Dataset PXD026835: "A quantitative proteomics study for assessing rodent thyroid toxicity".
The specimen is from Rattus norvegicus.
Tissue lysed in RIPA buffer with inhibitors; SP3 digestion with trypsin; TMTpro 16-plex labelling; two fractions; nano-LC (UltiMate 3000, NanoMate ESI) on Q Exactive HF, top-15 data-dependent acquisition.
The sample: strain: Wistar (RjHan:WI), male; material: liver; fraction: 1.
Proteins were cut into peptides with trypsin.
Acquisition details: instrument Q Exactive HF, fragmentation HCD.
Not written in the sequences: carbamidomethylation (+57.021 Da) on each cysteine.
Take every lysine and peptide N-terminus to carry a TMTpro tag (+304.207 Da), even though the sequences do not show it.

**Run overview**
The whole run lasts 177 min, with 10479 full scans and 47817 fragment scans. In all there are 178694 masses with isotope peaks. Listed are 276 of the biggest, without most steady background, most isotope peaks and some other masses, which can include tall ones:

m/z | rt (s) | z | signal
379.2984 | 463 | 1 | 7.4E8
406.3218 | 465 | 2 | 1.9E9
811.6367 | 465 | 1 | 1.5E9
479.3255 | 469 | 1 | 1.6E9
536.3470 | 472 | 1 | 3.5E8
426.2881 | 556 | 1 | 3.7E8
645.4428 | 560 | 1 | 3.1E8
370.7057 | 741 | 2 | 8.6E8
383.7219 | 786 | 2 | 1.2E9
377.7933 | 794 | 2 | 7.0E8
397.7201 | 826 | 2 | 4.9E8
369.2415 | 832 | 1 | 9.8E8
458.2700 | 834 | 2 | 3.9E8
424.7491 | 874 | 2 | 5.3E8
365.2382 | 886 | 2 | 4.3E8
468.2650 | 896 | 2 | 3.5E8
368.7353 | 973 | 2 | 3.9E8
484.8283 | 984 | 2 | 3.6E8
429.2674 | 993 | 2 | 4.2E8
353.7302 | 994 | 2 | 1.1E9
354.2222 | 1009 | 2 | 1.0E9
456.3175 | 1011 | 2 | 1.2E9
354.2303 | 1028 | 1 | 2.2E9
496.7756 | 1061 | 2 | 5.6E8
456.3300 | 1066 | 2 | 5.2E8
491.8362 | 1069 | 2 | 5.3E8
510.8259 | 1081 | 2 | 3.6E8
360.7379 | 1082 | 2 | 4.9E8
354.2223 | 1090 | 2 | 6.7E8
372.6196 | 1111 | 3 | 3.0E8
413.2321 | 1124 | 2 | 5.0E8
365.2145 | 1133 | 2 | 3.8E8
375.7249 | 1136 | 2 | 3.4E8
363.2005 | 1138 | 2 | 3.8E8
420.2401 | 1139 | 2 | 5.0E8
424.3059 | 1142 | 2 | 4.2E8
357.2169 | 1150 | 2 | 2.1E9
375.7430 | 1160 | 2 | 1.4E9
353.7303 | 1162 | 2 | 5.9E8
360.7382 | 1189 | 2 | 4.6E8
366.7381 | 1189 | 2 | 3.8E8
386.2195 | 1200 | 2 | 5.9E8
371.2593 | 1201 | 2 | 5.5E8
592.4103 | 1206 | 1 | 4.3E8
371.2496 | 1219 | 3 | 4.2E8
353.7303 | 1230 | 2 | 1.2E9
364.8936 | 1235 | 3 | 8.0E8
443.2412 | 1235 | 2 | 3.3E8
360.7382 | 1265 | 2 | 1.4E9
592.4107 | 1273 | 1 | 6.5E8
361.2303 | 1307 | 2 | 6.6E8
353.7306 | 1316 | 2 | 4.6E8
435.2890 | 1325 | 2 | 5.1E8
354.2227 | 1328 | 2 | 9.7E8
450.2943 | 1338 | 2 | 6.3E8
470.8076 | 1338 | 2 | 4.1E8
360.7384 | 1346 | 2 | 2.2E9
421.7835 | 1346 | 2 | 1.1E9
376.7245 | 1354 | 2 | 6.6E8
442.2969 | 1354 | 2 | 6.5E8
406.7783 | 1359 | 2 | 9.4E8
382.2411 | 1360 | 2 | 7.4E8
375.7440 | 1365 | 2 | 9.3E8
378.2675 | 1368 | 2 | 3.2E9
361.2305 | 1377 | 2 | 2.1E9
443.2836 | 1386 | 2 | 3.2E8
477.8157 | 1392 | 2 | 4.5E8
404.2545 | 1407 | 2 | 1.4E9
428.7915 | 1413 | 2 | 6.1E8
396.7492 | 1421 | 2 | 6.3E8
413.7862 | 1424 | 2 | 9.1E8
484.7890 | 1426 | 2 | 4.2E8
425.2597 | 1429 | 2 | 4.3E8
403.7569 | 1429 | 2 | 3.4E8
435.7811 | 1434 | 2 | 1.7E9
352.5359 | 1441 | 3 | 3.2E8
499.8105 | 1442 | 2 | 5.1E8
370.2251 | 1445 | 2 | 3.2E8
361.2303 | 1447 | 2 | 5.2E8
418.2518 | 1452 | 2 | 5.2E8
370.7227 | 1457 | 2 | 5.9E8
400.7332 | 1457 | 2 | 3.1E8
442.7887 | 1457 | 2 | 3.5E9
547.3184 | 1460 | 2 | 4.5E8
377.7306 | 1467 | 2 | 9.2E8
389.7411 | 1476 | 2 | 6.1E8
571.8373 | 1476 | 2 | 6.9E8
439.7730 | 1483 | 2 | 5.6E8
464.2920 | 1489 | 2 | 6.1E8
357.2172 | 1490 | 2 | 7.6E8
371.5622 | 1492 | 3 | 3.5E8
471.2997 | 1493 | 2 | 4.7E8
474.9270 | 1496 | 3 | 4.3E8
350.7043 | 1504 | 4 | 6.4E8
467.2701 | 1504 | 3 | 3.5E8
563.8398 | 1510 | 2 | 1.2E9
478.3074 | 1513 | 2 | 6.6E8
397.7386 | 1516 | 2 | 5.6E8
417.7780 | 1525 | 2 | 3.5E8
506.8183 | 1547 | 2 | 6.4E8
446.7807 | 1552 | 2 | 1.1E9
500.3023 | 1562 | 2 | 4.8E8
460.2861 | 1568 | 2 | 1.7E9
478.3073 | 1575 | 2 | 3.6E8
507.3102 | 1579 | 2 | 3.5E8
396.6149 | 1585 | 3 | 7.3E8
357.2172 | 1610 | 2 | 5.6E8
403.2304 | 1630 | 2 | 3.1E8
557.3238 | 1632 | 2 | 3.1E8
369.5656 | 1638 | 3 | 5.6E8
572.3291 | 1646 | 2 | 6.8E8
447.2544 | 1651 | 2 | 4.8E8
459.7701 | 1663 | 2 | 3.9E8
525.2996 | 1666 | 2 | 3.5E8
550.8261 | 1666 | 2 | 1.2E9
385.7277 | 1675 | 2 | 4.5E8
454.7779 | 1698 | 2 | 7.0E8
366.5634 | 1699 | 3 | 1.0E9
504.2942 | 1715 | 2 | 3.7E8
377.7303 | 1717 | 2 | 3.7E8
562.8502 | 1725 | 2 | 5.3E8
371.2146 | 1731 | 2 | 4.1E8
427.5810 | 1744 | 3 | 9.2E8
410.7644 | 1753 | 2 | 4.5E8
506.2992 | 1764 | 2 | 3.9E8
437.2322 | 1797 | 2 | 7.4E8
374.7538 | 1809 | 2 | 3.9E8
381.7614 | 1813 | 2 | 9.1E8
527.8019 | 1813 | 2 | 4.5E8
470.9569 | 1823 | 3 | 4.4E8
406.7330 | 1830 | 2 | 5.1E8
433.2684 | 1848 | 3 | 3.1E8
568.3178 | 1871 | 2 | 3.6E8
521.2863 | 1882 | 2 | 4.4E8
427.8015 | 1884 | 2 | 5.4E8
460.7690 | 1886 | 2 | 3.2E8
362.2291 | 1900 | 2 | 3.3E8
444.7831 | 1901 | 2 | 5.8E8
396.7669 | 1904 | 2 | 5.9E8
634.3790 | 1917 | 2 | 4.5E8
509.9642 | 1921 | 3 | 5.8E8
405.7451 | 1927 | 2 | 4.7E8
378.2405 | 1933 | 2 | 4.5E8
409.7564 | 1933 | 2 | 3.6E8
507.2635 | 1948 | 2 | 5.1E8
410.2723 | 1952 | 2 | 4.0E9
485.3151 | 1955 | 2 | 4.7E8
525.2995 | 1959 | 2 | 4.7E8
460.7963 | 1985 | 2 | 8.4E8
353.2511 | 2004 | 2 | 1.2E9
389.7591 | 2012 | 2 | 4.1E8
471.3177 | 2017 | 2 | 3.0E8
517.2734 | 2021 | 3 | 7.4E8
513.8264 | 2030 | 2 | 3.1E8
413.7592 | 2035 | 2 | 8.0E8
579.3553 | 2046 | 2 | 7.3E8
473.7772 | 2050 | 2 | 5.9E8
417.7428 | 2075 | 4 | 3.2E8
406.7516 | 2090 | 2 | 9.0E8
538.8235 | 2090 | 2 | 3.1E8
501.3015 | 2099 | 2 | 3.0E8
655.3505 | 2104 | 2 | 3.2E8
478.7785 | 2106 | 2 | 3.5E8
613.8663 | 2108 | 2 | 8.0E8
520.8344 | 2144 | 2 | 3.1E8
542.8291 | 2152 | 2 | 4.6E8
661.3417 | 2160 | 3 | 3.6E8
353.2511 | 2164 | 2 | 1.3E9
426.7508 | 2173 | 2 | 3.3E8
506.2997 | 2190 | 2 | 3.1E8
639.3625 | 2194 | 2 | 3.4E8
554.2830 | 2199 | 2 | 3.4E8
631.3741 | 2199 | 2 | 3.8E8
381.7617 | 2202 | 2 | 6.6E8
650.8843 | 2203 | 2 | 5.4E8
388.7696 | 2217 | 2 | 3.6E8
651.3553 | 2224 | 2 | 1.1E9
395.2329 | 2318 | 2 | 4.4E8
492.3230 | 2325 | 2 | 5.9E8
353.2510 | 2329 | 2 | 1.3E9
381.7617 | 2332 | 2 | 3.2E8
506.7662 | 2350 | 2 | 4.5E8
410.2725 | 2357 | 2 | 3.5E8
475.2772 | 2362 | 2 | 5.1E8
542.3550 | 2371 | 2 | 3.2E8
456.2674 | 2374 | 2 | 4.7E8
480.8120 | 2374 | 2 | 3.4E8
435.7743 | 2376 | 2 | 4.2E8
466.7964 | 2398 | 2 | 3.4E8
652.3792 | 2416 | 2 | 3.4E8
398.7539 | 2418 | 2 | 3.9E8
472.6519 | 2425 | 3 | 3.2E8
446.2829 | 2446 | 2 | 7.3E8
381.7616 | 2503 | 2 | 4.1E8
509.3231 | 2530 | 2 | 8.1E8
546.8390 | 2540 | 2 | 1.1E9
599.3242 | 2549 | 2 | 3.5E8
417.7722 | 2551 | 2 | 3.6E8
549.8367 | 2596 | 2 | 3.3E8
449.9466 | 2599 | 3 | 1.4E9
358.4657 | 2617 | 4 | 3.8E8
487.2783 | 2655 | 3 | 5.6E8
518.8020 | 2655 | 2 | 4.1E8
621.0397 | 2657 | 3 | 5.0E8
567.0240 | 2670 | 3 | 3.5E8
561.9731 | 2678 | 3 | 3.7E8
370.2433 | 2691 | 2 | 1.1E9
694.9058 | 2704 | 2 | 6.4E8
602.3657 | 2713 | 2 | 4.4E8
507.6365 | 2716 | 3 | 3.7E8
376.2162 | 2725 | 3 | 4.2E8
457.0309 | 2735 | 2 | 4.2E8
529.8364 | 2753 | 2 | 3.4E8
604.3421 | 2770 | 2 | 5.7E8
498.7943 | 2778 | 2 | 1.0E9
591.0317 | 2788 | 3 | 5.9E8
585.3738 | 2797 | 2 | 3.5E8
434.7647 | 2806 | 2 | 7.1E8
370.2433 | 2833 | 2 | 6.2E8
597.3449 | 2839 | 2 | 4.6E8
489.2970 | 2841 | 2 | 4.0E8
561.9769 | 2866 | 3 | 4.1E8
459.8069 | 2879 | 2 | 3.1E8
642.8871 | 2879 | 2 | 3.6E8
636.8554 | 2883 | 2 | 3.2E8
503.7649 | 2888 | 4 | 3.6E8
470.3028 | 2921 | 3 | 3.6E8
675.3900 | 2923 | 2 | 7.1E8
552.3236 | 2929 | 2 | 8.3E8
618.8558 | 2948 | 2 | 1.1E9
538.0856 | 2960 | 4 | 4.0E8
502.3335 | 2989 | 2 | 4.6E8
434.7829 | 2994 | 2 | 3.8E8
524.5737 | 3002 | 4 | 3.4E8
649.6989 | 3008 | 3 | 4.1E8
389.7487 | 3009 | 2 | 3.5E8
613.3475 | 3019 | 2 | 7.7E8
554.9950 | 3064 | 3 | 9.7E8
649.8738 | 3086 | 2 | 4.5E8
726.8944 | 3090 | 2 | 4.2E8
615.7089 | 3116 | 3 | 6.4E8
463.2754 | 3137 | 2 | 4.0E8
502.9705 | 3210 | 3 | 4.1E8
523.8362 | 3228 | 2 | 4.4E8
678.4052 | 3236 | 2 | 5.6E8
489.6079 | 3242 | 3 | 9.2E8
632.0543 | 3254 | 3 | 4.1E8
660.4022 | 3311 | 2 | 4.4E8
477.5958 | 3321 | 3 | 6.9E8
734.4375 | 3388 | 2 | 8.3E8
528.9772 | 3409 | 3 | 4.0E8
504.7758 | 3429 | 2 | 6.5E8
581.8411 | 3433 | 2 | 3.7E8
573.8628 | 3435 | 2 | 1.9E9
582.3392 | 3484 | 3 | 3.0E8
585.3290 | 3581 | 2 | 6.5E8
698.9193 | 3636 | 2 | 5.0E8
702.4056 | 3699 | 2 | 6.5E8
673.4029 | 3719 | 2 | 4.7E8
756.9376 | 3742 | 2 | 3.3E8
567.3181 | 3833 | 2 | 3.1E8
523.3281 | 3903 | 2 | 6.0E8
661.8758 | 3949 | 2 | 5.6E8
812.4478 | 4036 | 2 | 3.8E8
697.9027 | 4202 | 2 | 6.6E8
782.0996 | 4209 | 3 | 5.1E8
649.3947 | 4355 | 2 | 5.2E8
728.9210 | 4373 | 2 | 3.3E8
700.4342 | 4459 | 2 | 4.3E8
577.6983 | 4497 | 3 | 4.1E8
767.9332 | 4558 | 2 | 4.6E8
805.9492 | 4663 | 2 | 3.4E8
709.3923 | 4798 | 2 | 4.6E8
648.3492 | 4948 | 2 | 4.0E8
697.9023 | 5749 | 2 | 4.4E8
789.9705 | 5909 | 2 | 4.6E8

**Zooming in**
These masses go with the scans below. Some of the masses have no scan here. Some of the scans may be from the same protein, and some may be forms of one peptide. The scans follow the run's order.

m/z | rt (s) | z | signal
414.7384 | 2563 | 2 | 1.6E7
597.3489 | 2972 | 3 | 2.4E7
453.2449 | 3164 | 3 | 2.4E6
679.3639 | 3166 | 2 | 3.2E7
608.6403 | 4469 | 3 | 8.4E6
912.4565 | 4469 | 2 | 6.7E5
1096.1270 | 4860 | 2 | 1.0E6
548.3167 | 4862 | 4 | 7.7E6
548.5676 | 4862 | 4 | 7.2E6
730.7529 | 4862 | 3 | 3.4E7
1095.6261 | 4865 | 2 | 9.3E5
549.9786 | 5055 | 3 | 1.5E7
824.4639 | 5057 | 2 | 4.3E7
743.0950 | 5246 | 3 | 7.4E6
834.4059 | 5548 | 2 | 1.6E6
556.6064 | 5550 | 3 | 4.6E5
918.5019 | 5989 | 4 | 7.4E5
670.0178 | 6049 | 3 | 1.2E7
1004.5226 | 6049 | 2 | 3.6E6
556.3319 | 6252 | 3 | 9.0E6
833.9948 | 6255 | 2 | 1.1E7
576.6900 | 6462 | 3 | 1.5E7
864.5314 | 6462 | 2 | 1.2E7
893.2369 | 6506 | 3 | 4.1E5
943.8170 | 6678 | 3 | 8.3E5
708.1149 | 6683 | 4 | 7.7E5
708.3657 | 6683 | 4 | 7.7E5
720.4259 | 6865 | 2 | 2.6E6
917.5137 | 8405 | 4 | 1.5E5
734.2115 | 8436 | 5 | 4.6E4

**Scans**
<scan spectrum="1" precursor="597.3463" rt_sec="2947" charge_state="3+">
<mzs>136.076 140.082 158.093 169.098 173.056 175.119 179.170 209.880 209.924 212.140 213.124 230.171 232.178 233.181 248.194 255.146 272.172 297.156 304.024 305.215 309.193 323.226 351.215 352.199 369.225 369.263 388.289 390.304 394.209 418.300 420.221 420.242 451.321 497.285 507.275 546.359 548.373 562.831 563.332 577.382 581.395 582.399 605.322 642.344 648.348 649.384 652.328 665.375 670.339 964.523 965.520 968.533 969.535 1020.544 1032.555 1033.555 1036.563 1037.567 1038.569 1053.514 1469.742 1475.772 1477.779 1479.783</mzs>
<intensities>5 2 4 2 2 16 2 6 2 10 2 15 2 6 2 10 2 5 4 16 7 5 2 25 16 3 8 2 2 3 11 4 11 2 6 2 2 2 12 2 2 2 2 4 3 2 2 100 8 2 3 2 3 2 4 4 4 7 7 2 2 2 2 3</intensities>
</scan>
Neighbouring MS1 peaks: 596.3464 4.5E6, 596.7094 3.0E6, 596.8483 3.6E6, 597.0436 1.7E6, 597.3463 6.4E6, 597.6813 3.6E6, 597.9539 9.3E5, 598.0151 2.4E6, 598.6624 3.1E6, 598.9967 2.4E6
Fragment assignments: y6 665.38 | y3-NH3 352.20 | y3 369.23 | y1 175.12 | intact tag 305.22 | b4^2 563.33 | y2-NH3 255.15 | int PAQ 297.16 | y1-NH3 158.09 | y6-NH3 648.35 | b1^2 369.26 | y2 272.17 | int PAQP 394.21 | y9 1053.51 | int PA 169.10 | y4 497.29 | y3-H2O 351.22
Top hit: KSWDPAQPPR
Confidence: 0.99
From: Cytochrome P450 2D26 (Cyp2d26, P10634)

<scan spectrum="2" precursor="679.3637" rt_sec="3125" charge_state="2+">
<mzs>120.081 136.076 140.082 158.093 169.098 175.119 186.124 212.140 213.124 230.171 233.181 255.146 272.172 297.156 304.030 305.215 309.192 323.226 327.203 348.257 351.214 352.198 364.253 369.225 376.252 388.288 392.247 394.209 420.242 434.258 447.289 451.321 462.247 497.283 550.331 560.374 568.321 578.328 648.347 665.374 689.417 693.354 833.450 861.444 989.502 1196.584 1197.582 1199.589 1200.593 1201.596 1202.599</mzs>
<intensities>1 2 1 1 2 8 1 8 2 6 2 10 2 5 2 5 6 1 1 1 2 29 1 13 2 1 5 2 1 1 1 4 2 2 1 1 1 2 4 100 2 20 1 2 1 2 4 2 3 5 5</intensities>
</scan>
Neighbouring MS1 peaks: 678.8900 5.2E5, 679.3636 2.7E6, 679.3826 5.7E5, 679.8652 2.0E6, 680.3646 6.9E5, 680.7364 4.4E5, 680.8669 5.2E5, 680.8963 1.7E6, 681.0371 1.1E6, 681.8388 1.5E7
Relative to scan 1, this peptide measures about 432.30 Da lighter. The peaks in common include scan 1's y1, y2, y3, y4 and y6.
Fragment assignments: y6 665.37 | y3-NH3 352.20 | b3 693.35 | y3 369.23 | y2-NH3 255.15 | y1 175.12 | b1 392.25 | intact tag 305.22 | int PAQ 297.16 | y6-NH3 648.35 | b5 861.44 | b2 578.33 | y2 272.17 | y4 497.28 | y3-H2O 351.21 | int PAQP 394.21 | int PA 169.10 | y1-NH3 158.09 | a1 364.25 | y5 568.32 | a5 833.45 | b6 989.50 | a2 550.33
Top hit: SWDPAQPPR
Confidence: 0.99
From: Cytochrome P450 2D26 (Cyp2d26, P10634)

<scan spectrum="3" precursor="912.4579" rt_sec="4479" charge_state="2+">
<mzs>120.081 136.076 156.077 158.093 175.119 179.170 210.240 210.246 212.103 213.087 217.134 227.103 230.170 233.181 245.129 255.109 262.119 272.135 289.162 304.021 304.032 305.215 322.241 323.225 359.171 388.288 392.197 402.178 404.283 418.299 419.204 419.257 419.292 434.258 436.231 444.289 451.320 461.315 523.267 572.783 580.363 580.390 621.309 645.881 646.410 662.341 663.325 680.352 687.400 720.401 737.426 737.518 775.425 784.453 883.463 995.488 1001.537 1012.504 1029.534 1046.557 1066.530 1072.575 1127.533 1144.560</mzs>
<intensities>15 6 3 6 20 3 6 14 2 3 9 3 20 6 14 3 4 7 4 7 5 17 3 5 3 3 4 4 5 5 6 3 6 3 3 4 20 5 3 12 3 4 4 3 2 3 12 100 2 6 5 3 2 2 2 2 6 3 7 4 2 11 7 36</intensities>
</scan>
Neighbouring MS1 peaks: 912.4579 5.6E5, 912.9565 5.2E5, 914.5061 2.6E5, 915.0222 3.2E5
Fragment assignments: y5 680.35 | b6 1144.56 | y1 175.12 | intact tag 305.22 | imm F 120.08 | int PF 245.13 | b6^2 572.78 | y5-NH3 663.33 | int PF-CO 217.13 | b5 1029.53 | b6-NH3 1127.53 | y2-NH3 272.14 | b3-NH3 720.40 | y1-NH3 158.09 | a5 1001.54 | imm Y 136.08 | y3-NH3 419.20 | b1 461.32 | b3 737.43 | int FN 262.12 | int PFF 392.20 | y2 289.16 | a2 580.39 | b7^2 621.31 | b5-NH3 1012.50 | y3 436.23 | int DP 213.09 | b4-NH3 883.46
Top hit: RFEYEDPFFNR
Confidence: 0.99
From: Cytochrome P450 2D26 (Cyp2d26, P10634)

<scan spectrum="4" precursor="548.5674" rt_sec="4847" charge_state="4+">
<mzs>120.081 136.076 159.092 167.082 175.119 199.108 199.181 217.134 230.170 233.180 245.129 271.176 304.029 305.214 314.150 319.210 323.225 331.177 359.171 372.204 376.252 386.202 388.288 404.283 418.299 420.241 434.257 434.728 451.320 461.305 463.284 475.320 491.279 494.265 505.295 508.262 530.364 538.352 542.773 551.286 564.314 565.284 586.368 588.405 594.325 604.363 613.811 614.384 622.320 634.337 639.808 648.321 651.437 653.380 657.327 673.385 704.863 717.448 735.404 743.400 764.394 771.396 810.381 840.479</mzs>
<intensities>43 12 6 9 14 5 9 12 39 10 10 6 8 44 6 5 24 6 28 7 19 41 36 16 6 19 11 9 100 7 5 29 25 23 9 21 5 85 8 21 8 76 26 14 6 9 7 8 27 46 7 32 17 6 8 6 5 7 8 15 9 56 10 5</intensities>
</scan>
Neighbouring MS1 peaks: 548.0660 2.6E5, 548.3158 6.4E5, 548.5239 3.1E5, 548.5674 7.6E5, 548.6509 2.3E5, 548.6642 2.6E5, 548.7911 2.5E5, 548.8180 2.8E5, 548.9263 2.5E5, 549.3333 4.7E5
Fragment assignments: y1 451.32 | y2 538.35 | b7^2 565.28 | b4 771.40 | b3 634.34 | intact tag 305.21 | imm F 120.08 | b4^2 386.20 | b9-H2O^2 648.32 | int PFN 359.17 | b6^2 508.26 | y3 651.44 | a4 743.40 | int PF-CO 217.13 | b1 434.26 | int PF 245.13 | b5^2 434.73 | b2 505.30 | b9^2 657.33 | b8^2 613.81 | b10-H2O^2 704.86
Top hit: EAEHPFNPSILLSK isolated at M+1
Confidence: 0.99
From: Cytochrome P450 2D26 (Cyp2d26, P10634)

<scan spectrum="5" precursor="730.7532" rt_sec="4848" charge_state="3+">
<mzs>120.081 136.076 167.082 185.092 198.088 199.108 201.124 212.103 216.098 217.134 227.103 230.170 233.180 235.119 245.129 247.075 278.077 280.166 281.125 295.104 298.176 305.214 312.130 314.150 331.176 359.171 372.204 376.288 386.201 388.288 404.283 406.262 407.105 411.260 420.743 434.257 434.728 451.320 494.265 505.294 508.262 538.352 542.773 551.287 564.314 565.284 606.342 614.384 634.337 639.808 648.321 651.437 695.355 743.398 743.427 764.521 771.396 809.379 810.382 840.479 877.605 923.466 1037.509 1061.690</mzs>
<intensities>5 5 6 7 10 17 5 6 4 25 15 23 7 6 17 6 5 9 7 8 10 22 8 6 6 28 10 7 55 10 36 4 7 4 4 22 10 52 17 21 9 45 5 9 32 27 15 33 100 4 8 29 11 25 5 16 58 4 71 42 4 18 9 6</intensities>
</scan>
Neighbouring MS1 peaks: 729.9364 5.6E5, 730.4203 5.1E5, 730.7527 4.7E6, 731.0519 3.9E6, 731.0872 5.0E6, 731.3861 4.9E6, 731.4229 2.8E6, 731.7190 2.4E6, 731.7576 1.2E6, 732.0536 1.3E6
Fragment assignments: b3 634.34 | b4 771.40 | b4^2 386.20 | y1 451.32 | y2 538.35 | y3 651.44 | int PFN 359.17 | b7^2 565.28 | int PF-CO 217.13 | a4 743.40 | intact tag 305.21 | b1 434.26 | b2 505.29 | int PF 245.13 | y4 764.52 | a3 606.34 | b5^2 434.73 | int PSI 298.18 | int PSI-H2O 280.17 | b6^2 508.26 | b9-H2O^2 648.32 | int PS 185.09 | y7 1061.69 | int HP 235.12 | int PS-H2O 167.08 | int NP 212.10 | imm F 120.08 | int SI 201.12 | int PSIL 411.26 | a1 406.26 | y5 877.61
Top hit: EAEHPFNPSILLSK
Confidence: 0.99
From: Cytochrome P450 2D26 (Cyp2d26, P10634)

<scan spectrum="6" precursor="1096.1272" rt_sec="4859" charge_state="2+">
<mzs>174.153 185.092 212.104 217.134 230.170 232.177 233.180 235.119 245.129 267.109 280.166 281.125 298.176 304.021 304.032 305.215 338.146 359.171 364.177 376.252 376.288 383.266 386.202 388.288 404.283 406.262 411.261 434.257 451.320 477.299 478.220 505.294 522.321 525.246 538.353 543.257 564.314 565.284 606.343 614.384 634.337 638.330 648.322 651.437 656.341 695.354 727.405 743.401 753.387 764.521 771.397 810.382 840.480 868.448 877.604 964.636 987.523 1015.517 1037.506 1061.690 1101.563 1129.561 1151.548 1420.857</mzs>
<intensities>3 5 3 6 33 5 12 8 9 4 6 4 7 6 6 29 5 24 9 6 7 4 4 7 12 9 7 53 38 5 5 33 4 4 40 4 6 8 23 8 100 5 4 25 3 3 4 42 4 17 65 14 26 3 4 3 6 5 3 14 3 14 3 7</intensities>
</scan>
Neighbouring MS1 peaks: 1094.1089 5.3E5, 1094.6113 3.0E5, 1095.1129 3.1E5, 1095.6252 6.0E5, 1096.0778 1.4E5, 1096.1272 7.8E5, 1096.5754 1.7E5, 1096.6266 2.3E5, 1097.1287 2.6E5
Fragment assignments: b3 634.34 | b4 771.40 | b1 434.26 | a4 743.40 | y2 538.35 | y1 451.32 | b2 505.29 | intact tag 305.22 | y3 651.44 | int PFN 359.17 | a3 606.34 | y4 764.52 | b7 1129.56 | y7 1061.69 | int PF 245.13 | a1 406.26 | int HP 235.12 | b7^2 565.28 | int PSIL 411.26 | int PSI 298.18 | int PF-CO 217.13 | int PSI-H2O 280.17 | a6 987.52 | int AEH 338.15 | a2 477.30 | int PS 185.09 | b6 1015.52 | y5 877.60 | b9-H2O^2 648.32 | int EH 267.11 | b4-H2O 753.39 | int PFNPS 543.26 | y6 964.64 | int NP 212.10 | b5 868.45 | int PFNPSI 656.34 | a7 1101.56
Top hit: EAEHPFNPSILLSK isolated at M+1
Confidence: 0.99
From: Cytochrome P450 2D26 (Cyp2d26, P10634)

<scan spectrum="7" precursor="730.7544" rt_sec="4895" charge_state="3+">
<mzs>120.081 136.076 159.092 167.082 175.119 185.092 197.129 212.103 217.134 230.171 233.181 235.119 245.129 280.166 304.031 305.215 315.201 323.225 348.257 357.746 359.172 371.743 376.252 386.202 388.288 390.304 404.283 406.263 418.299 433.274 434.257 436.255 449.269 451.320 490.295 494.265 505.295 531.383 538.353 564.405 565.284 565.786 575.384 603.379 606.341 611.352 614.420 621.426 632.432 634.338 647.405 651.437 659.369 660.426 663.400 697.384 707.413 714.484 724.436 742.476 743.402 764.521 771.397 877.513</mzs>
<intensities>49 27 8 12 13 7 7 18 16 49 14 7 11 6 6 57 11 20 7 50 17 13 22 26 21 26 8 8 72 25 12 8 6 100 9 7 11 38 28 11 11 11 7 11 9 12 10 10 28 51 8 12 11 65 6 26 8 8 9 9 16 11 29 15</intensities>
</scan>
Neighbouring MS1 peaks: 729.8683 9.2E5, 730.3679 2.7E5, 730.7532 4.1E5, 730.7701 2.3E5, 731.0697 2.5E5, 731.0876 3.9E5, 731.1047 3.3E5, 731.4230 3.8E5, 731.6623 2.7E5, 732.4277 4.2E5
Same precursor as scan 5. Recurring here: scan 5's b3, b4, b4^2, b7^2, y1, y2, y3 and y4.
Fragment assignments: y1 451.32 | intact tag 305.22 | b3 634.34 | imm F 120.08 | b4 771.40 | y2 538.35 | b4^2 386.20 | int PFN 359.17 | a4 743.40 | b1 434.26 | y3 651.44 | b2 505.30 | b7^2 M+1 565.79 | y4 764.52 | b7^2 565.28 | a3 606.34 | a1 406.26
Top hit: EAEHPFNPSILLSK
Confidence: 0.99
From: Cytochrome P450 2D26 (Cyp2d26, P10634)

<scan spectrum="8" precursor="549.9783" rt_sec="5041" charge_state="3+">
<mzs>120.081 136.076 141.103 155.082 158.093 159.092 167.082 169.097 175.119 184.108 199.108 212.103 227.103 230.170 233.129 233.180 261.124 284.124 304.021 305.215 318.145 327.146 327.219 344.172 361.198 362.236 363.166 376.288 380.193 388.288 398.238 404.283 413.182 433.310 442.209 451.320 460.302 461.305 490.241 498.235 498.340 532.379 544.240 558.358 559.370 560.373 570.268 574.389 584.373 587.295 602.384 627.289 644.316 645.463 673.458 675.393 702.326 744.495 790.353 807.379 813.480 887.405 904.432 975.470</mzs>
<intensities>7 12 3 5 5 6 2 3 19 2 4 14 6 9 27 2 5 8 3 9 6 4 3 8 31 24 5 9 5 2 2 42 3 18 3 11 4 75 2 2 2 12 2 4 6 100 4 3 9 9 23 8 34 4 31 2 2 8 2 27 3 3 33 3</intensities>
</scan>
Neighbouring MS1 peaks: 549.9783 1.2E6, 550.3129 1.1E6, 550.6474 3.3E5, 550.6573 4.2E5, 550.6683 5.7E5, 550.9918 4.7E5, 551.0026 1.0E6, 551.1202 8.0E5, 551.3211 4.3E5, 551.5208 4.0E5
Fragment assignments: b3 560.37 | b2 461.31 | y5 644.32 | y7 904.43 | y2 361.20 | b4 673.46 | int PY-CO 233.13 | y6 807.38 | b1 362.24 | y1 175.12 | a2 433.31 | imm Y 136.08 | a3 532.38 | intact tag 305.22 | y4 587.30 | y5-NH3 627.29 | int GPE 284.12 | y2-NH3 344.17 | b5 744.50 | int PYG 318.15 | imm W 159.09 | int PE 227.10 | y1-NH3 158.09 | int PY 261.12 | int GP 155.08 | y4-NH3 570.27 | a4 645.46 | int PE-CO 199.11 | y8 975.47 | int AP 169.10 | int AP-CO 141.10 | int PEW 413.18 | y7-NH3 887.41 | int PYGPE 544.24 | y6-NH3 790.35 | y3 490.24
Top hit: GVVLAPYGPEWR
Confidence: 0.99
From: Cytochrome P450 2D26 (Cyp2d26, P10634) (or a close relative)

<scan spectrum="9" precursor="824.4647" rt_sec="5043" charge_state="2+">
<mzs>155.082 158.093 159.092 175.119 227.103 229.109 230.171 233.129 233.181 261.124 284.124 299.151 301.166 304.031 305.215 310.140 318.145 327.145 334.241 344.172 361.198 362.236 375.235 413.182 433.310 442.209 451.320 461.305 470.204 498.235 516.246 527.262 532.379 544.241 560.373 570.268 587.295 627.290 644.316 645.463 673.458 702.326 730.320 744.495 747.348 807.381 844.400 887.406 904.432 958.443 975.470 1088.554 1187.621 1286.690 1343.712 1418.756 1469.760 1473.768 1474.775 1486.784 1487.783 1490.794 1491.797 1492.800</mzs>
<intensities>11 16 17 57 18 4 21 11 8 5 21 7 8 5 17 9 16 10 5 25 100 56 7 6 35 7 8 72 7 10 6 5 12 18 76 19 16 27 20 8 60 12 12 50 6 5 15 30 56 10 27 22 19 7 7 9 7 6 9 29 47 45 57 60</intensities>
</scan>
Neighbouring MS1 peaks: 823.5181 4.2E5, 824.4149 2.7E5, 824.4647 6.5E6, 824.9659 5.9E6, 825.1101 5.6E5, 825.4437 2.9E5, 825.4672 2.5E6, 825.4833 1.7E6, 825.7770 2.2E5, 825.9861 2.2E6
The same neutral mass as scan 8, at another charge and at about the same time. Recurring here: scan 8's b5, y1, y2, y4, y5, y6, y7 and y8.
Fragment assignments: y2 361.20 | b3 560.37 | b2 461.31 | b4 673.46 | y1 175.12 | b1 362.24 | y7 904.43 | b5 744.50 | a2 433.31 | y7-NH3 887.41 | y5-NH3 627.29 | y8 975.47 | y2-NH3 344.17 | y9 1088.55 | int GPE 284.12 | y5 644.32 | y4-NH3 570.27 | y10 1187.62 | int PYGPE 544.24 | int PE 227.10 | imm W 159.09 | intact tag 305.22 | y4 587.30 | y1-NH3 158.09 | int PYG 318.15 | a3 532.38 | int PYGPEW 730.32 | int GP 155.08 | int PY-CO 233.13 | y8-NH3 958.44 | a4 645.46 | int GPEW 470.20 | y11 1286.69 | int PEW 413.18 | y6 807.38 | int PY 261.12 | a1 334.24
Top hit: GVVLAPYGPEWR
Confidence: 0.99
From: Cytochrome P450 2D26 (Cyp2d26, P10634) (or a close relative)

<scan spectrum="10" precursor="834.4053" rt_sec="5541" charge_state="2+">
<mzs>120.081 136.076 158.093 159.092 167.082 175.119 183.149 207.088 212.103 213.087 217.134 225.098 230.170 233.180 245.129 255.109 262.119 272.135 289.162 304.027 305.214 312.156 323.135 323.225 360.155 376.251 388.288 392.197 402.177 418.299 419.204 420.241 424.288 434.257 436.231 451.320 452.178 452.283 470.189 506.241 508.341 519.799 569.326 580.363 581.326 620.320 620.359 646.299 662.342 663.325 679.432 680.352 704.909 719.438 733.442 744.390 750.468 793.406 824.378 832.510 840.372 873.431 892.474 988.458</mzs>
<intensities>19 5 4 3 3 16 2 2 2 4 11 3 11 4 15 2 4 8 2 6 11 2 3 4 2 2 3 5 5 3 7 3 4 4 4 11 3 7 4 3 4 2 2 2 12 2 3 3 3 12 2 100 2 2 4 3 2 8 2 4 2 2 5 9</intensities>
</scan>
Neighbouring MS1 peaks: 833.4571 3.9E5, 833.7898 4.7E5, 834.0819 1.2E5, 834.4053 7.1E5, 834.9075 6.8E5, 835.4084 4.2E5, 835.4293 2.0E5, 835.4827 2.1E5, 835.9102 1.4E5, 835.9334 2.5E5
Relative to scan 3, the neutral mass is about 156.11 Da lighter. Shared peaks include scan 3's y1, y2, y3 and y5. Shifted by that mass: scan 3's b3 to 581.33 (b2 here), b5 to 873.43 (b4 here), b6 to 988.46 (b5 here).
Fragment assignments: y5 680.35 | imm F 120.08 | y1 175.12 | int PF 245.13 | y5-NH3 663.33 | b2 581.33 | int PF-CO 217.13 | intact tag 305.21 | b5 988.46 | y2-NH3 272.14 | y3-NH3 419.20 | b1 452.28 | int PFF 392.20 | imm Y 136.08 | a1 424.29 | int DP 213.09 | y1-NH3 158.09 | y3 436.23 | int FN 262.12 | b3 744.39 | int PFFN 506.24 | b4 873.43 | int DPF 360.16 | y2 289.16
Top hit: FEYEDPFFNR
Confidence: 0.99
From: Cytochrome P450 2D26 (Cyp2d26, P10634)

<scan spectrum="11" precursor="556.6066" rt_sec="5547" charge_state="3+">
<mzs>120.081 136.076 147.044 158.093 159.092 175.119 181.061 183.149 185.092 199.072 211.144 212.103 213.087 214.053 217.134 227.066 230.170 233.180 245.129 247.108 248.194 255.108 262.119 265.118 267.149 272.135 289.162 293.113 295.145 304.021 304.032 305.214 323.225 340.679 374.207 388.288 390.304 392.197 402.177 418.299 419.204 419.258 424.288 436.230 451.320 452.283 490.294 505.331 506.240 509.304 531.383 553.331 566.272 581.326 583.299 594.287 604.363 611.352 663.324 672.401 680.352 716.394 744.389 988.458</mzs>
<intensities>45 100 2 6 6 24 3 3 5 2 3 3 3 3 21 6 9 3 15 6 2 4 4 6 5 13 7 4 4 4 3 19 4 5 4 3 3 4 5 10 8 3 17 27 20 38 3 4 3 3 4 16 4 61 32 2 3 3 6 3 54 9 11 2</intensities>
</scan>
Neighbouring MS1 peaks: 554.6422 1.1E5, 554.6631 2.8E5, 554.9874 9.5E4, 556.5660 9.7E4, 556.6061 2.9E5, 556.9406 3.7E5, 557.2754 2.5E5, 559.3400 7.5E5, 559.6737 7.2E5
The same neutral mass as scan 10, in a different charge state and at about the same time. Shared peaks include scan 10's b1, b2, b3, b5, y1, y2, y3 and y5.
Fragment assignments: imm Y 136.08 | b2 581.33 | y5 680.35 | imm F 120.08 | b1 452.28 | y4 583.30 | y3 436.23 | y1 175.12 | int PF-CO 217.13 | intact tag 305.21 | a1 424.29 | a2 553.33 | int PF 245.13 | y2-NH3 272.14 | b3 744.39 | a3 716.39 | y3-NH3 419.20 | y2 289.16 | y1-NH3 158.09 | int EY-CO 265.12 | y5-NH3 663.32 | y5^2 340.68 | int DP-CO 185.09 | int FF-CO 267.15 | int FN 262.12 | int EY 293.11 | int FF 295.15 | int PFF 392.20 | y4-NH3 566.27 | int DP 213.09 | int PFFN 506.24 | b5 988.46
Top hit: FEYEDPFFNR
Confidence: 0.99
From: Cytochrome P450 2D26 (Cyp2d26, P10634)

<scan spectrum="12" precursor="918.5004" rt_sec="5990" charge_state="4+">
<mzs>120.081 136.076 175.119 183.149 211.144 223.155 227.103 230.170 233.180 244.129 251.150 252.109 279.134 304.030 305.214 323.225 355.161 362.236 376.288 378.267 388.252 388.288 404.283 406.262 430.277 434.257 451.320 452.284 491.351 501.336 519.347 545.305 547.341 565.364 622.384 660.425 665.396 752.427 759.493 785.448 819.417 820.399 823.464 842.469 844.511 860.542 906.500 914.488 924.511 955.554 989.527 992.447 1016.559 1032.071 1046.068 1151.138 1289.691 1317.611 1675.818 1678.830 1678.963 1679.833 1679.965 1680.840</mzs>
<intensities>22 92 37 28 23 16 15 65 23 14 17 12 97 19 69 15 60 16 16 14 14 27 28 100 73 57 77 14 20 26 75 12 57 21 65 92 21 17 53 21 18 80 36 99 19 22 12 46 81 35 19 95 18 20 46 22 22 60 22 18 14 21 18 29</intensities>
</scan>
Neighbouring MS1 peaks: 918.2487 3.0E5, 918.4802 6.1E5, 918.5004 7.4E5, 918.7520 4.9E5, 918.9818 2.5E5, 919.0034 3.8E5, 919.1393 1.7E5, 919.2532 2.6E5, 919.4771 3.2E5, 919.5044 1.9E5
Fragment assignments: a1 406.26 | y5 842.47 | b3 660.43 | imm Y 136.08 | y1 451.32 | a2 519.35 | intact tag 305.21 | y3 622.38 | b1 434.26 | b2 547.34 | b4 759.49 | b16^2 1046.07 | y6 955.55 | int PL-CO 183.15 | int PL 211.14 | b5 860.54 | b18^2 1151.14 | b20^2 1289.69 | y2 565.36 | y4 785.45 | b15^2 989.53 | int HL 251.15 | int HL-CO 223.16 | int NH 252.11
Top hit: ELLVTYGEDTADRPLLPIYNHLGYGNK isolated at M+1
Confidence: 0.99
From: Cytochrome P450 2D26 (Cyp2d26, P10634)

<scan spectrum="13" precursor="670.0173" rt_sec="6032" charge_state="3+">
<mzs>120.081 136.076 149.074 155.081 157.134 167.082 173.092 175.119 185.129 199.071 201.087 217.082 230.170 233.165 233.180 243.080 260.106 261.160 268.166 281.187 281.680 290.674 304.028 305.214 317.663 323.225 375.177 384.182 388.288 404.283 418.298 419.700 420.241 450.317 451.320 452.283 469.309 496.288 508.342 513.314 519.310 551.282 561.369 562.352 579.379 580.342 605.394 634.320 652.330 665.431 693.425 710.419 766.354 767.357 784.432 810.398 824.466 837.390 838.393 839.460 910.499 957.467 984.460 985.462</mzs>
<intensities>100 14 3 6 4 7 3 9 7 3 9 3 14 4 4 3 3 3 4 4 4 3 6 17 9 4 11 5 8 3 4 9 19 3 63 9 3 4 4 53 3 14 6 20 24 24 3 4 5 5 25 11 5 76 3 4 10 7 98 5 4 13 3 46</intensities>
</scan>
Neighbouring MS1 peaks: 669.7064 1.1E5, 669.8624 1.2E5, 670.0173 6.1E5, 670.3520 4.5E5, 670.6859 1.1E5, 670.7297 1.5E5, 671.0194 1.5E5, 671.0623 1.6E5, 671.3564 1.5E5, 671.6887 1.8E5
Fragment assignments: imm F 120.08 | b5 838.39 | b4 767.36 | y1 451.32 | b6 985.46 | y2 579.38 | y2-NH3 562.35 | b1 420.24 | intact tag 305.21 | b2 551.28 | a6 957.47 | y3 710.42 | int AE 201.09 | int LA 185.13 | y2-H2O 561.37 | b3 652.33 | y4 839.46 | b3-H2O 634.32 | y5 910.50 | y2-NH3^2 281.68 | a5 810.40 | int LA-CO 157.13 | int FL-CO 233.17 | int AE-CO 173.09 | int TD-H2O 199.07 | int MQ 260.11 | int FL 261.16 | int TD 217.08
Top hit: DMTDAFLAEMQK
Confidence: 0.99
From: Cytochrome P450 2D26 (Cyp2d26, P10634)

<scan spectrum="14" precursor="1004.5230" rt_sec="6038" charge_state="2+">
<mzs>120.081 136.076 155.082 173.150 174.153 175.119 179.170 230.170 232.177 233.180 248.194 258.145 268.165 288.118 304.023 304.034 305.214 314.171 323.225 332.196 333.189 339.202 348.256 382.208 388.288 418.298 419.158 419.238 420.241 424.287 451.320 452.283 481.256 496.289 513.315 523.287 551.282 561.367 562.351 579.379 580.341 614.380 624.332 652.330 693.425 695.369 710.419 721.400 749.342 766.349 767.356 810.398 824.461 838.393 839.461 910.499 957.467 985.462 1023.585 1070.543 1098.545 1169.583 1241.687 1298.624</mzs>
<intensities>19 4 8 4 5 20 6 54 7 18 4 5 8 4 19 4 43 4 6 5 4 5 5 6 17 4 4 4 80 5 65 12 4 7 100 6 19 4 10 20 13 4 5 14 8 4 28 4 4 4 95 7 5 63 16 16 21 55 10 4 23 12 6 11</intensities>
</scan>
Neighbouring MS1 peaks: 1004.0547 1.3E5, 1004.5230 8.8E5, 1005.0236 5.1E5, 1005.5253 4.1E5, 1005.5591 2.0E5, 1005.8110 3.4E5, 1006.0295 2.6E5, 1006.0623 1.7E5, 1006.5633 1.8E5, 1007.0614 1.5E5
Same neutral mass as scan 13, at another charge and at about the same time. The peaks in common include scan 13's b4, b5, b6, y1, y2, y3, y4 and y5.
Fragment assignments: b4 767.36 | b1 420.24 | y1 451.32 | b5 838.39 | b6 985.46 | intact tag 305.21 | y3 710.42 | b7 1098.55 | a6 957.47 | y2 579.38 | imm F 120.08 | b2 551.28 | y5 910.50 | y4 839.46 | b3 652.33 | b8 1169.58 | b9 1298.62 | y6 1023.59 | y2-NH3 562.35 | a5 810.40 | a2 523.29 | y8 1241.69 | int AFL 332.20 | a3 624.33 | b4-H2O 749.34 | int MTDA 419.16 | int LAE 314.17 | y2-H2O 561.37 | int TDA 288.12
Top hit: DMTDAFLAEMQK
Confidence: 0.99
From: Cytochrome P450 2D26 (Cyp2d26, P10634)

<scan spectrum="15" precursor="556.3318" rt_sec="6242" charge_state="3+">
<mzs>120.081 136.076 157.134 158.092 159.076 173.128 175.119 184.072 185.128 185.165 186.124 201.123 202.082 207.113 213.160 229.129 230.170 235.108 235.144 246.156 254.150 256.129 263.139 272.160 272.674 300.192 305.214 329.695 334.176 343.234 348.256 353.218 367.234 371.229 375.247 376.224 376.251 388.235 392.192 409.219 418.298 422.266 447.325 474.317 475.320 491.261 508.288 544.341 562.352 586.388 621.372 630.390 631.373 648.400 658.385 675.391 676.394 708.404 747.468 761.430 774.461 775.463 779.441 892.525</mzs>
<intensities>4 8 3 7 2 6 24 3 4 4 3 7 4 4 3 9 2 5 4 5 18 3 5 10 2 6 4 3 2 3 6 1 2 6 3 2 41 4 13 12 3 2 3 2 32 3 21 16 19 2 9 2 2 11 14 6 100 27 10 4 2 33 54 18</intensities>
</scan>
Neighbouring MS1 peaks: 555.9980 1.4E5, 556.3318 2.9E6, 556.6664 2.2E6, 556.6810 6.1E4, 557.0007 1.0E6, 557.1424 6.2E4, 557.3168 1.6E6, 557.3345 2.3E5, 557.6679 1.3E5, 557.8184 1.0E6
Fragment assignments: b4 676.39 | y7 779.44 | b1 376.25 | b5 775.46 | b2 475.32 | y6 708.40 | y1 175.12 | y4 508.29 | b3 562.35 | y8 892.53 | int IAS-H2O 254.15 | b3-H2O 544.34 | b4-H2O 658.39 | y3-NH3 392.19 | y3 409.22 | a4 648.40 | int IAS 272.16 | a5 747.47 | y5 621.37 | y2-NH3 229.13 | imm Y 136.08 | int SL 201.12 | y1-NH3 158.09 | int VIAS 371.23 | int SLV 300.19 | a1 348.26 | int SL-CO 173.13 | int YA 235.11 | int VY 263.14 | y2 246.16 | int VI-CO 185.17 | y7-H2O 761.43 | intact tag 305.21 | int YA-CO 207.11 | int VY-CO 235.14 | int IA 185.13 | int SN 202.08 | a2 447.33 | int IA-CO 157.13 | int VI 213.16 | int SN-H2O 184.07 | y4-NH3 491.26 | int AS 159.08 | int LVY 376.22 | int VYA 334.18
Top hit: AVSNVIASLVYAR
Confidence: 0.99
From: Cytochrome P450 2D26 (Cyp2d26, P10634)

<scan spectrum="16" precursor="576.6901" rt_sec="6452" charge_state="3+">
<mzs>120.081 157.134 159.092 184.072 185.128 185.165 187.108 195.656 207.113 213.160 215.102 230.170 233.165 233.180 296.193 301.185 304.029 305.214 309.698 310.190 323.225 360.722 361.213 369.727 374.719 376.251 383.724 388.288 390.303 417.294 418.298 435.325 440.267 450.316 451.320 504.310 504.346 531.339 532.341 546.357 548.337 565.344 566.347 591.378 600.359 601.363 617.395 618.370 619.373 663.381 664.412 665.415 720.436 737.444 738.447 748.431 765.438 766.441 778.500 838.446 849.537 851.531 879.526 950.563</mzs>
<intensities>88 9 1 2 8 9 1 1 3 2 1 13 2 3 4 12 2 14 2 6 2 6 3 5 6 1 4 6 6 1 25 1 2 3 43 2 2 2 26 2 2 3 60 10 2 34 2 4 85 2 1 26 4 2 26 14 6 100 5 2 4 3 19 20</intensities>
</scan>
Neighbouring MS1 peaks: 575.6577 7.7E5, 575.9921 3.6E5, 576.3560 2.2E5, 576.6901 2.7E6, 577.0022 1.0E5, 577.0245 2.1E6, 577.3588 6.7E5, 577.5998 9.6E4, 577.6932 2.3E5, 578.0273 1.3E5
Fragment assignments: b4 766.44 | imm F 120.08 | b3 619.37 | y2 566.35 | y1 451.32 | b3-H2O 601.36 | a4 738.45 | y3 665.42 | b2 532.34 | b1 418.30 | b6 950.56 | b5 879.53 | b4-H2O 748.43 | intact tag 305.21 | a3 591.38 | int IA-CO 157.13 | int LV-CO 185.17 | int IA 185.13 | a1 390.30 | y4 778.50 | y5 849.54 | a5 851.53 | y2-H2O 548.34 | int LV 213.16 | a2 504.35 | int VD 215.10 | int VD-CO 187.11
Top hit: LNSFIALVDK
Confidence: 0.99
From: Cytochrome P450 2D26 (Cyp2d26, P10634)

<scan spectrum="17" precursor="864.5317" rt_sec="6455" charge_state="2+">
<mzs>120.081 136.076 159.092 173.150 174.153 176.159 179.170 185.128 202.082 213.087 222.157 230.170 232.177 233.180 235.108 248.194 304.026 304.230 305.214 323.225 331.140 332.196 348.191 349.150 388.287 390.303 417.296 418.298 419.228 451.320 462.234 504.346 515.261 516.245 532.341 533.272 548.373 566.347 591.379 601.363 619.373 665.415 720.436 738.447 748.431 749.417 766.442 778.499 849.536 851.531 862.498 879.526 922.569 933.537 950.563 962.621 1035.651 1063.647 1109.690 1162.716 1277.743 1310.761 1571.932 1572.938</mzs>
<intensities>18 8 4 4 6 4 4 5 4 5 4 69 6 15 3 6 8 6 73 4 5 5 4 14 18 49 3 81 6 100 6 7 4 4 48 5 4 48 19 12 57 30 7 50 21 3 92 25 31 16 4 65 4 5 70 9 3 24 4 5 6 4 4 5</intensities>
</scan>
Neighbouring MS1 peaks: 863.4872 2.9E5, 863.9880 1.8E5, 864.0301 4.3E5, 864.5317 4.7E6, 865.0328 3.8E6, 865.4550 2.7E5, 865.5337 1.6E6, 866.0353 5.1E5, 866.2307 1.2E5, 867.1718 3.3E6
Same neutral mass as scan 16, at another charge and at about the same time. Shared peaks include scan 16's b4, b5, b6, y1, y2, y3, y4 and y5.
Fragment assignments: y1 451.32 | b4 766.44 | b1 418.30 | intact tag 305.21 | b6 950.56 | b5 879.53 | b3 619.37 | a4 738.45 | a1 390.30 | b2 532.34 | y2 566.35 | y5 849.54 | y3 665.42 | y4 778.50 | b7 1063.65 | b4-H2O 748.43 | a3 591.38 | imm F 120.08 | a5 851.53 | int NSF 349.15 | b3-H2O 601.36 | y6 962.62 | a2 504.35 | b9 1277.74 | int NSFI 462.23 | int SFIA 419.23 | b6-NH3 933.54 | int IA 185.13 | b8 1162.72 | int FIA 332.20 | int NSF-H2O 331.14 | int NS 202.08 | b5-NH3 862.50 | y9 1310.76 | int SFI 348.19 | a6 922.57 | y7 1109.69 | int SF 235.11 | a7 1035.65 | b4-NH3 749.42
Top hit: LNSFIALVDK
Confidence: 0.99
From: Cytochrome P450 2D26 (Cyp2d26, P10634)

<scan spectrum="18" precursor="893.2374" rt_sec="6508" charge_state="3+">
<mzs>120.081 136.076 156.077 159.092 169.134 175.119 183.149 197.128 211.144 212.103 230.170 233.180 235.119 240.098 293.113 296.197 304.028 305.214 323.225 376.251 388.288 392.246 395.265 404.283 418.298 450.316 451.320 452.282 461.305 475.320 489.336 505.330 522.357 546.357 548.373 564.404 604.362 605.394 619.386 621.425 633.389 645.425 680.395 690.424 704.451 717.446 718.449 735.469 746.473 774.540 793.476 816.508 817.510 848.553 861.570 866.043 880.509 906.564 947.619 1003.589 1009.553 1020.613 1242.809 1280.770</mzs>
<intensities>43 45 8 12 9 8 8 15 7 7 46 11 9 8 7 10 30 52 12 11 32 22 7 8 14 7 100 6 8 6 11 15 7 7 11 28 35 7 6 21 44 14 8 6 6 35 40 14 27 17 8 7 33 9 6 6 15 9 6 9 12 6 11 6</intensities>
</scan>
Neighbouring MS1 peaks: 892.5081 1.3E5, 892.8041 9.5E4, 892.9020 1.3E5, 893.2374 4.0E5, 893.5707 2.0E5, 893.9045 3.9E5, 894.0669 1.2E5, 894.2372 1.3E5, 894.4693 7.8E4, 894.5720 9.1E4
Fragment assignments: y1 451.32 | intact tag 305.21 | b3 633.39 | b7^2 718.45 | b5 817.51 | y2 564.40 | b4 746.47 | b1 392.25 | y3 621.43 | b2 505.33 | y4 735.47 | imm W 159.09 | y9 1242.81 | int PVV 296.20 | b6 1003.59 | y5 848.55 | b11-H2O^2 906.56 | a3 605.39 | int PVVV 395.27 | b9^2 816.51 | y6 947.62 | int AWK 690.42 | b10^2 866.04
Top hit: SLQIAWKPVVVINGLK
Confidence: 0.99
From: Cytochrome P450 2D26 (Cyp2d26, P10634)

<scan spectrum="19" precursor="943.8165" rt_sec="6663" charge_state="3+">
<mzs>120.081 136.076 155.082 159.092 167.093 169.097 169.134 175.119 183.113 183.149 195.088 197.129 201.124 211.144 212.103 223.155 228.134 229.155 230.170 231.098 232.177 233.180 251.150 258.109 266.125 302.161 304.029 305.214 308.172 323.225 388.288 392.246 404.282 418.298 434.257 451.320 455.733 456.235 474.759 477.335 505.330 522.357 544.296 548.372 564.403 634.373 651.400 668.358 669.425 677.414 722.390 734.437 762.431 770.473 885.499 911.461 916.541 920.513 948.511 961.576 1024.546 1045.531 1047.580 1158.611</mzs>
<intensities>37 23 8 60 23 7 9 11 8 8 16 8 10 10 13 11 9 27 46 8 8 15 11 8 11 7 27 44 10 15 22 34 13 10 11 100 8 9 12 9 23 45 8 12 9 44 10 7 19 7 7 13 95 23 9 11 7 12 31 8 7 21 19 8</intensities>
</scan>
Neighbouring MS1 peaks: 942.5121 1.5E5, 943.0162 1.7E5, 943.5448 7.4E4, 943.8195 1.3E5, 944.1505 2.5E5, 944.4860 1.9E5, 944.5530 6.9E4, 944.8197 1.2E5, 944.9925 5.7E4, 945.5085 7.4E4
Fragment assignments: y1 451.32 | b4 762.43 | imm W 159.09 | y2 522.36 | b3 634.37 | intact tag 305.21 | imm F 120.08 | b1 392.25 | b5 948.51 | b2 505.33 | int GH-CO 167.09 | y4 770.47 | y6 1045.53 | b6 1047.58 | y3 669.43 | int GH 195.09 | a4 734.44 | a5 920.51 | int HL 251.15 | int AGH 266.13 | int HL-CO 223.16 | int VT 201.12 | int GHL 308.17 | y5 885.50 | a2 477.34 | int VT-H2O 183.11 | y7 1158.61 | int TE 231.10 | int EQ 258.11
Top hit: SLEQWVTEEAGHLCDTFAK
Confidence: 0.99
From: Cytochrome P450 2D26 (Cyp2d26, P10634)

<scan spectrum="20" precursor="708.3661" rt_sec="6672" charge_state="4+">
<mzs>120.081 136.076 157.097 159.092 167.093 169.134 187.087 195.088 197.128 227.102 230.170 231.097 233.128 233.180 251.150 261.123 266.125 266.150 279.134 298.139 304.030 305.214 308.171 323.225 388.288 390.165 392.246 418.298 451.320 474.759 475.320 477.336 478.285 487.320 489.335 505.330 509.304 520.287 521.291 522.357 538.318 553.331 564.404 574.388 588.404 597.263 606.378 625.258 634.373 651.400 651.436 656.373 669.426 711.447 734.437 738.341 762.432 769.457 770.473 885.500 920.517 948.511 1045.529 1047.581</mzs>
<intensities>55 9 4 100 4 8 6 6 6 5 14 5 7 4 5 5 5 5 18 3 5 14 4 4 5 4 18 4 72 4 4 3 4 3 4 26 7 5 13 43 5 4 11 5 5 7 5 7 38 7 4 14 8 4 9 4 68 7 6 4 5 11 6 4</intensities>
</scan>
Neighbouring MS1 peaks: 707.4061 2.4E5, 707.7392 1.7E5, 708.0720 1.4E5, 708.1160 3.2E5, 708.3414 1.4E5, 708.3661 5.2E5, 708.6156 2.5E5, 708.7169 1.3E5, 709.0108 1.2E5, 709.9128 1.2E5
Fragment assignments: imm W 159.09 | y1 451.32 | b4 762.43 | imm F 120.08 | y2 522.36 | b3 634.37 | b2 505.33 | b1 392.25 | intact tag 305.21 | b5 948.51 | a4 734.44 | y3 669.43 | int GH 195.09 | y4 770.47 | y6 1045.53 | a3 606.38 | int AGH 266.13 | int TE 231.10 | int HL 251.15 | a5 920.52 | b6 1047.58 | int GH-CO 167.09 | y5 885.50 | int GHL 308.17 | b2-H2O 487.32 | a2 477.34
Top hit: SLEQWVTEEAGHLCDTFAK isolated at M+1
Confidence: 0.99
From: Cytochrome P450 2D26 (Cyp2d26, P10634)

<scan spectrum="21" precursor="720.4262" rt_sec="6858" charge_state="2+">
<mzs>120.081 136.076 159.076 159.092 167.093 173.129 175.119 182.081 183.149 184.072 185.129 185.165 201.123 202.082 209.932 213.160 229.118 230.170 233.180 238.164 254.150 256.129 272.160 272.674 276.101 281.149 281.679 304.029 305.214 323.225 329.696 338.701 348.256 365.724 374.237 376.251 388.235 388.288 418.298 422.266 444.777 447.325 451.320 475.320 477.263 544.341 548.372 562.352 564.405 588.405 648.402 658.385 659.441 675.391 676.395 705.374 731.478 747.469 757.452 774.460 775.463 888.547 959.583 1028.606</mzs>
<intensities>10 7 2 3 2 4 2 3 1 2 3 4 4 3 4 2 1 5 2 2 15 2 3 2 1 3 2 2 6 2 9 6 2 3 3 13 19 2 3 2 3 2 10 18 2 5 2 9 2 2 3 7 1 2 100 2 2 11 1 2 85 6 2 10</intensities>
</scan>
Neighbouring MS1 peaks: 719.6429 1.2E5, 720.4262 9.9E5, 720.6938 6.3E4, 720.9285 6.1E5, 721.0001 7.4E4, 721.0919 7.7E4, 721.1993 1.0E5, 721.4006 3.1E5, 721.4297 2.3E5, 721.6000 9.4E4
Relative to scan 15, this peptide measures about 227.14 Da lighter. Recurring here: scan 15's b1, b2, b3, b4 and b5. Shifted by that mass: scan 15's y3 to 182.08 (y1 here), y4 to 281.15 (y2 here).
Fragment assignments: b4 676.40 | b5 775.46 | b2 475.32 | int IAS-H2O 254.15 | b1 376.25 | a5 747.47 | b8-H2O 1028.61 | b3 562.35 | imm Y 136.08 | b4-H2O 658.39 | b6 888.55 | intact tag 305.21 | b3-H2O 544.34 | int SL 201.12 | int VI-CO 185.17 | int SL-CO 173.13 | y1 182.08 | int IAS 272.16 | int IA 185.13 | y2 281.15 | a4 648.40 | int SN 202.08 | int VI 213.16 | int SN-H2O 184.07 | b7 959.58 | int AS 159.08 | a1 348.26 | a2 447.33 | b5-H2O 757.45
Top hit: AVSNVIASLVY
Confidence: 0.99
From: Cytochrome P450 2D26 (Cyp2d26, P10634)

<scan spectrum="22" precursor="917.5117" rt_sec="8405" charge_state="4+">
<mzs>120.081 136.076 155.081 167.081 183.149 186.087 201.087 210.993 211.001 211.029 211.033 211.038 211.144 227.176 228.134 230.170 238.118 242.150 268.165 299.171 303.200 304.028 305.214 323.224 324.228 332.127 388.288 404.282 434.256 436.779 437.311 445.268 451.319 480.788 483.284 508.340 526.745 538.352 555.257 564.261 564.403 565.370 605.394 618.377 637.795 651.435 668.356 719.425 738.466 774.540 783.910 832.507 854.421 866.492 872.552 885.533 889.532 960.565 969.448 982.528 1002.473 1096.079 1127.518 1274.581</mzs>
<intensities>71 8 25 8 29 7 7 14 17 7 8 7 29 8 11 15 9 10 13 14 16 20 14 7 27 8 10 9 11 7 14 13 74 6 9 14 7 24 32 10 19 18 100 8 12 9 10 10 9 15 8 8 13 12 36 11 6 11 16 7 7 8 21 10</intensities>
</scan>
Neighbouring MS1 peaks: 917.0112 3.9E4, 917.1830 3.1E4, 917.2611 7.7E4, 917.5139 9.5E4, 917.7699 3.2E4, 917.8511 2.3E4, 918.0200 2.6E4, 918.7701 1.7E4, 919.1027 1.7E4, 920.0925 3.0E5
Fragment assignments: y3 605.39 | y1 451.32 | imm F 120.08 | y6 872.55 | int IPI 324.23 | b8 1127.52 | int PILLQ 565.37 | b6 969.45 | y3^2 303.20 | intact tag 305.21 | y2 508.34 | int LNA 299.17 | int IPIL 437.31 | b5 854.42 | int IPG 268.17 | b1 434.26 | b9 1274.58 | b3 668.36 | int MAE 332.13 | y6^2 436.78
Top hit: ESFGEDTGFMAEVLNAIPILLQIPGLPGK isolated at M+2
Confidence: 0.90
From: Cytochrome P450 2D26 (Cyp2d26, P10634)

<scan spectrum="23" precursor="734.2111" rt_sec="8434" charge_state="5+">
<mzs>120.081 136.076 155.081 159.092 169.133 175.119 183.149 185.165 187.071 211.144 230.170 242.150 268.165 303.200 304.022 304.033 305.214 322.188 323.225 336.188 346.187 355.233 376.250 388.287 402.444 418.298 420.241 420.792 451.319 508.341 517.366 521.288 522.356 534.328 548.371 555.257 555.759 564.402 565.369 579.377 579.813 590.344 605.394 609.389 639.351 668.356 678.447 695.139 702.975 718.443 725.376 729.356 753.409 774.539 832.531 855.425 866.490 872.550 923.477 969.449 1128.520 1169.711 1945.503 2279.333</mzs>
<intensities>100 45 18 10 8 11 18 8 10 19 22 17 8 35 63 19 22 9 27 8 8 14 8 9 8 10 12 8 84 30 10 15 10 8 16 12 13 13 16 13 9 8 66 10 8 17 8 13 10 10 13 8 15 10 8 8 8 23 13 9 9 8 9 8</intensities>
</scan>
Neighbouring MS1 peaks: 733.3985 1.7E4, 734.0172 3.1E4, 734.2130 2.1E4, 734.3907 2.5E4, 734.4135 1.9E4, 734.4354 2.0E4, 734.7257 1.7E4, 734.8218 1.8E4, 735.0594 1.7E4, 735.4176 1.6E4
Fragment assignments: imm F 120.08 | y1 451.32 | y3 605.39 | y3^2 303.20 | y2 508.34 | y6 872.55 | intact tag 305.21 | b3 668.36 | int PILLQ 565.37 | b2 521.29 | int LLQ 355.23 | b4 725.38 | b6 969.45 | int IPG 268.17
Top hit: ESFGEDTGFMAEVLNAIPILLQIPGLPGK isolated at M+2
Confidence: 0.90
From: Cytochrome P450 2D26 (Cyp2d26, P10634)

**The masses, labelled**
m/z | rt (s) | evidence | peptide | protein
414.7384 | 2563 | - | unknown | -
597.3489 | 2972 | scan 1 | KSWDPAQPPR | Cyp2d26
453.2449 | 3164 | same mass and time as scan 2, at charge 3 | SWDPAQPPR | Cyp2d26
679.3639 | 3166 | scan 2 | SWDPAQPPR | Cyp2d26
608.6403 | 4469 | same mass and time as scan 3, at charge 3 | RFEYEDPFFNR | Cyp2d26
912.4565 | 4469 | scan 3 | RFEYEDPFFNR | Cyp2d26
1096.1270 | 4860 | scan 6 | EAEHPFNPSILLSK isolated at M+1 | Cyp2d26
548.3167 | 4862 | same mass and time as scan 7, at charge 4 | EAEHPFNPSILLSK | Cyp2d26
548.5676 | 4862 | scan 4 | EAEHPFNPSILLSK isolated at M+1 | Cyp2d26
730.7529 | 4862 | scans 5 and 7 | EAEHPFNPSILLSK | Cyp2d26
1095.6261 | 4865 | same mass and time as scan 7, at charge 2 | EAEHPFNPSILLSK | Cyp2d26
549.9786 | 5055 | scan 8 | GVVLAPYGPEWR | Cyp2d26 (or a close relative)
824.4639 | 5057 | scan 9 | GVVLAPYGPEWR | Cyp2d26 (or a close relative)
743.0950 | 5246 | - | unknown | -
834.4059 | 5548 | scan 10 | FEYEDPFFNR | Cyp2d26
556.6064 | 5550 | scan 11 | FEYEDPFFNR | Cyp2d26
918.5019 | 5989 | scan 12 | ELLVTYGEDTADRPLLPIYNHLGYGNK isolated at M+1 | Cyp2d26
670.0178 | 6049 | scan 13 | DMTDAFLAEMQK | Cyp2d26
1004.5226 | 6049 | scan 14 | DMTDAFLAEMQK | Cyp2d26
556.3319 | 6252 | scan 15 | AVSNVIASLVYAR | Cyp2d26
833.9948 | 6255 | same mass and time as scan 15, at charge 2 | AVSNVIASLVYAR | Cyp2d26
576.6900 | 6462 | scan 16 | LNSFIALVDK | Cyp2d26
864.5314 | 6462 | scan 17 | LNSFIALVDK | Cyp2d26
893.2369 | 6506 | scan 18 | SLQIAWKPVVVINGLK | Cyp2d26
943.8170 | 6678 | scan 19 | SLEQWVTEEAGHLCDTFAK | Cyp2d26
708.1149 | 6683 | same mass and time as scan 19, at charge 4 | SLEQWVTEEAGHLCDTFAK | Cyp2d26
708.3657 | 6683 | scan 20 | SLEQWVTEEAGHLCDTFAK isolated at M+1 | Cyp2d26
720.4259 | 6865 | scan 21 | AVSNVIASLVY | Cyp2d26
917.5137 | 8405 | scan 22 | ESFGEDTGFMAEVLNAIPILLQIPGLPGK isolated at M+2 | Cyp2d26
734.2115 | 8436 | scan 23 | ESFGEDTGFMAEVLNAIPILLQIPGLPGK isolated at M+2 | Cyp2d26

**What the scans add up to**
- Scans 1, 2, 3, 4, 5, 6, 7, 8, 9, 10, 11, 12, 13, 14, 15, 16, 17, 18, 19, 20, 21, 22 and 23: 14 peptides of Cytochrome P450 2D26 (Cyp2d26, P10634). These scans cover residues 73-88, 92-118, 121-132, 151-207, 214-242, 247-256 and 263-284 of its 500 residues. 1 of the peptides could also come from a close relative.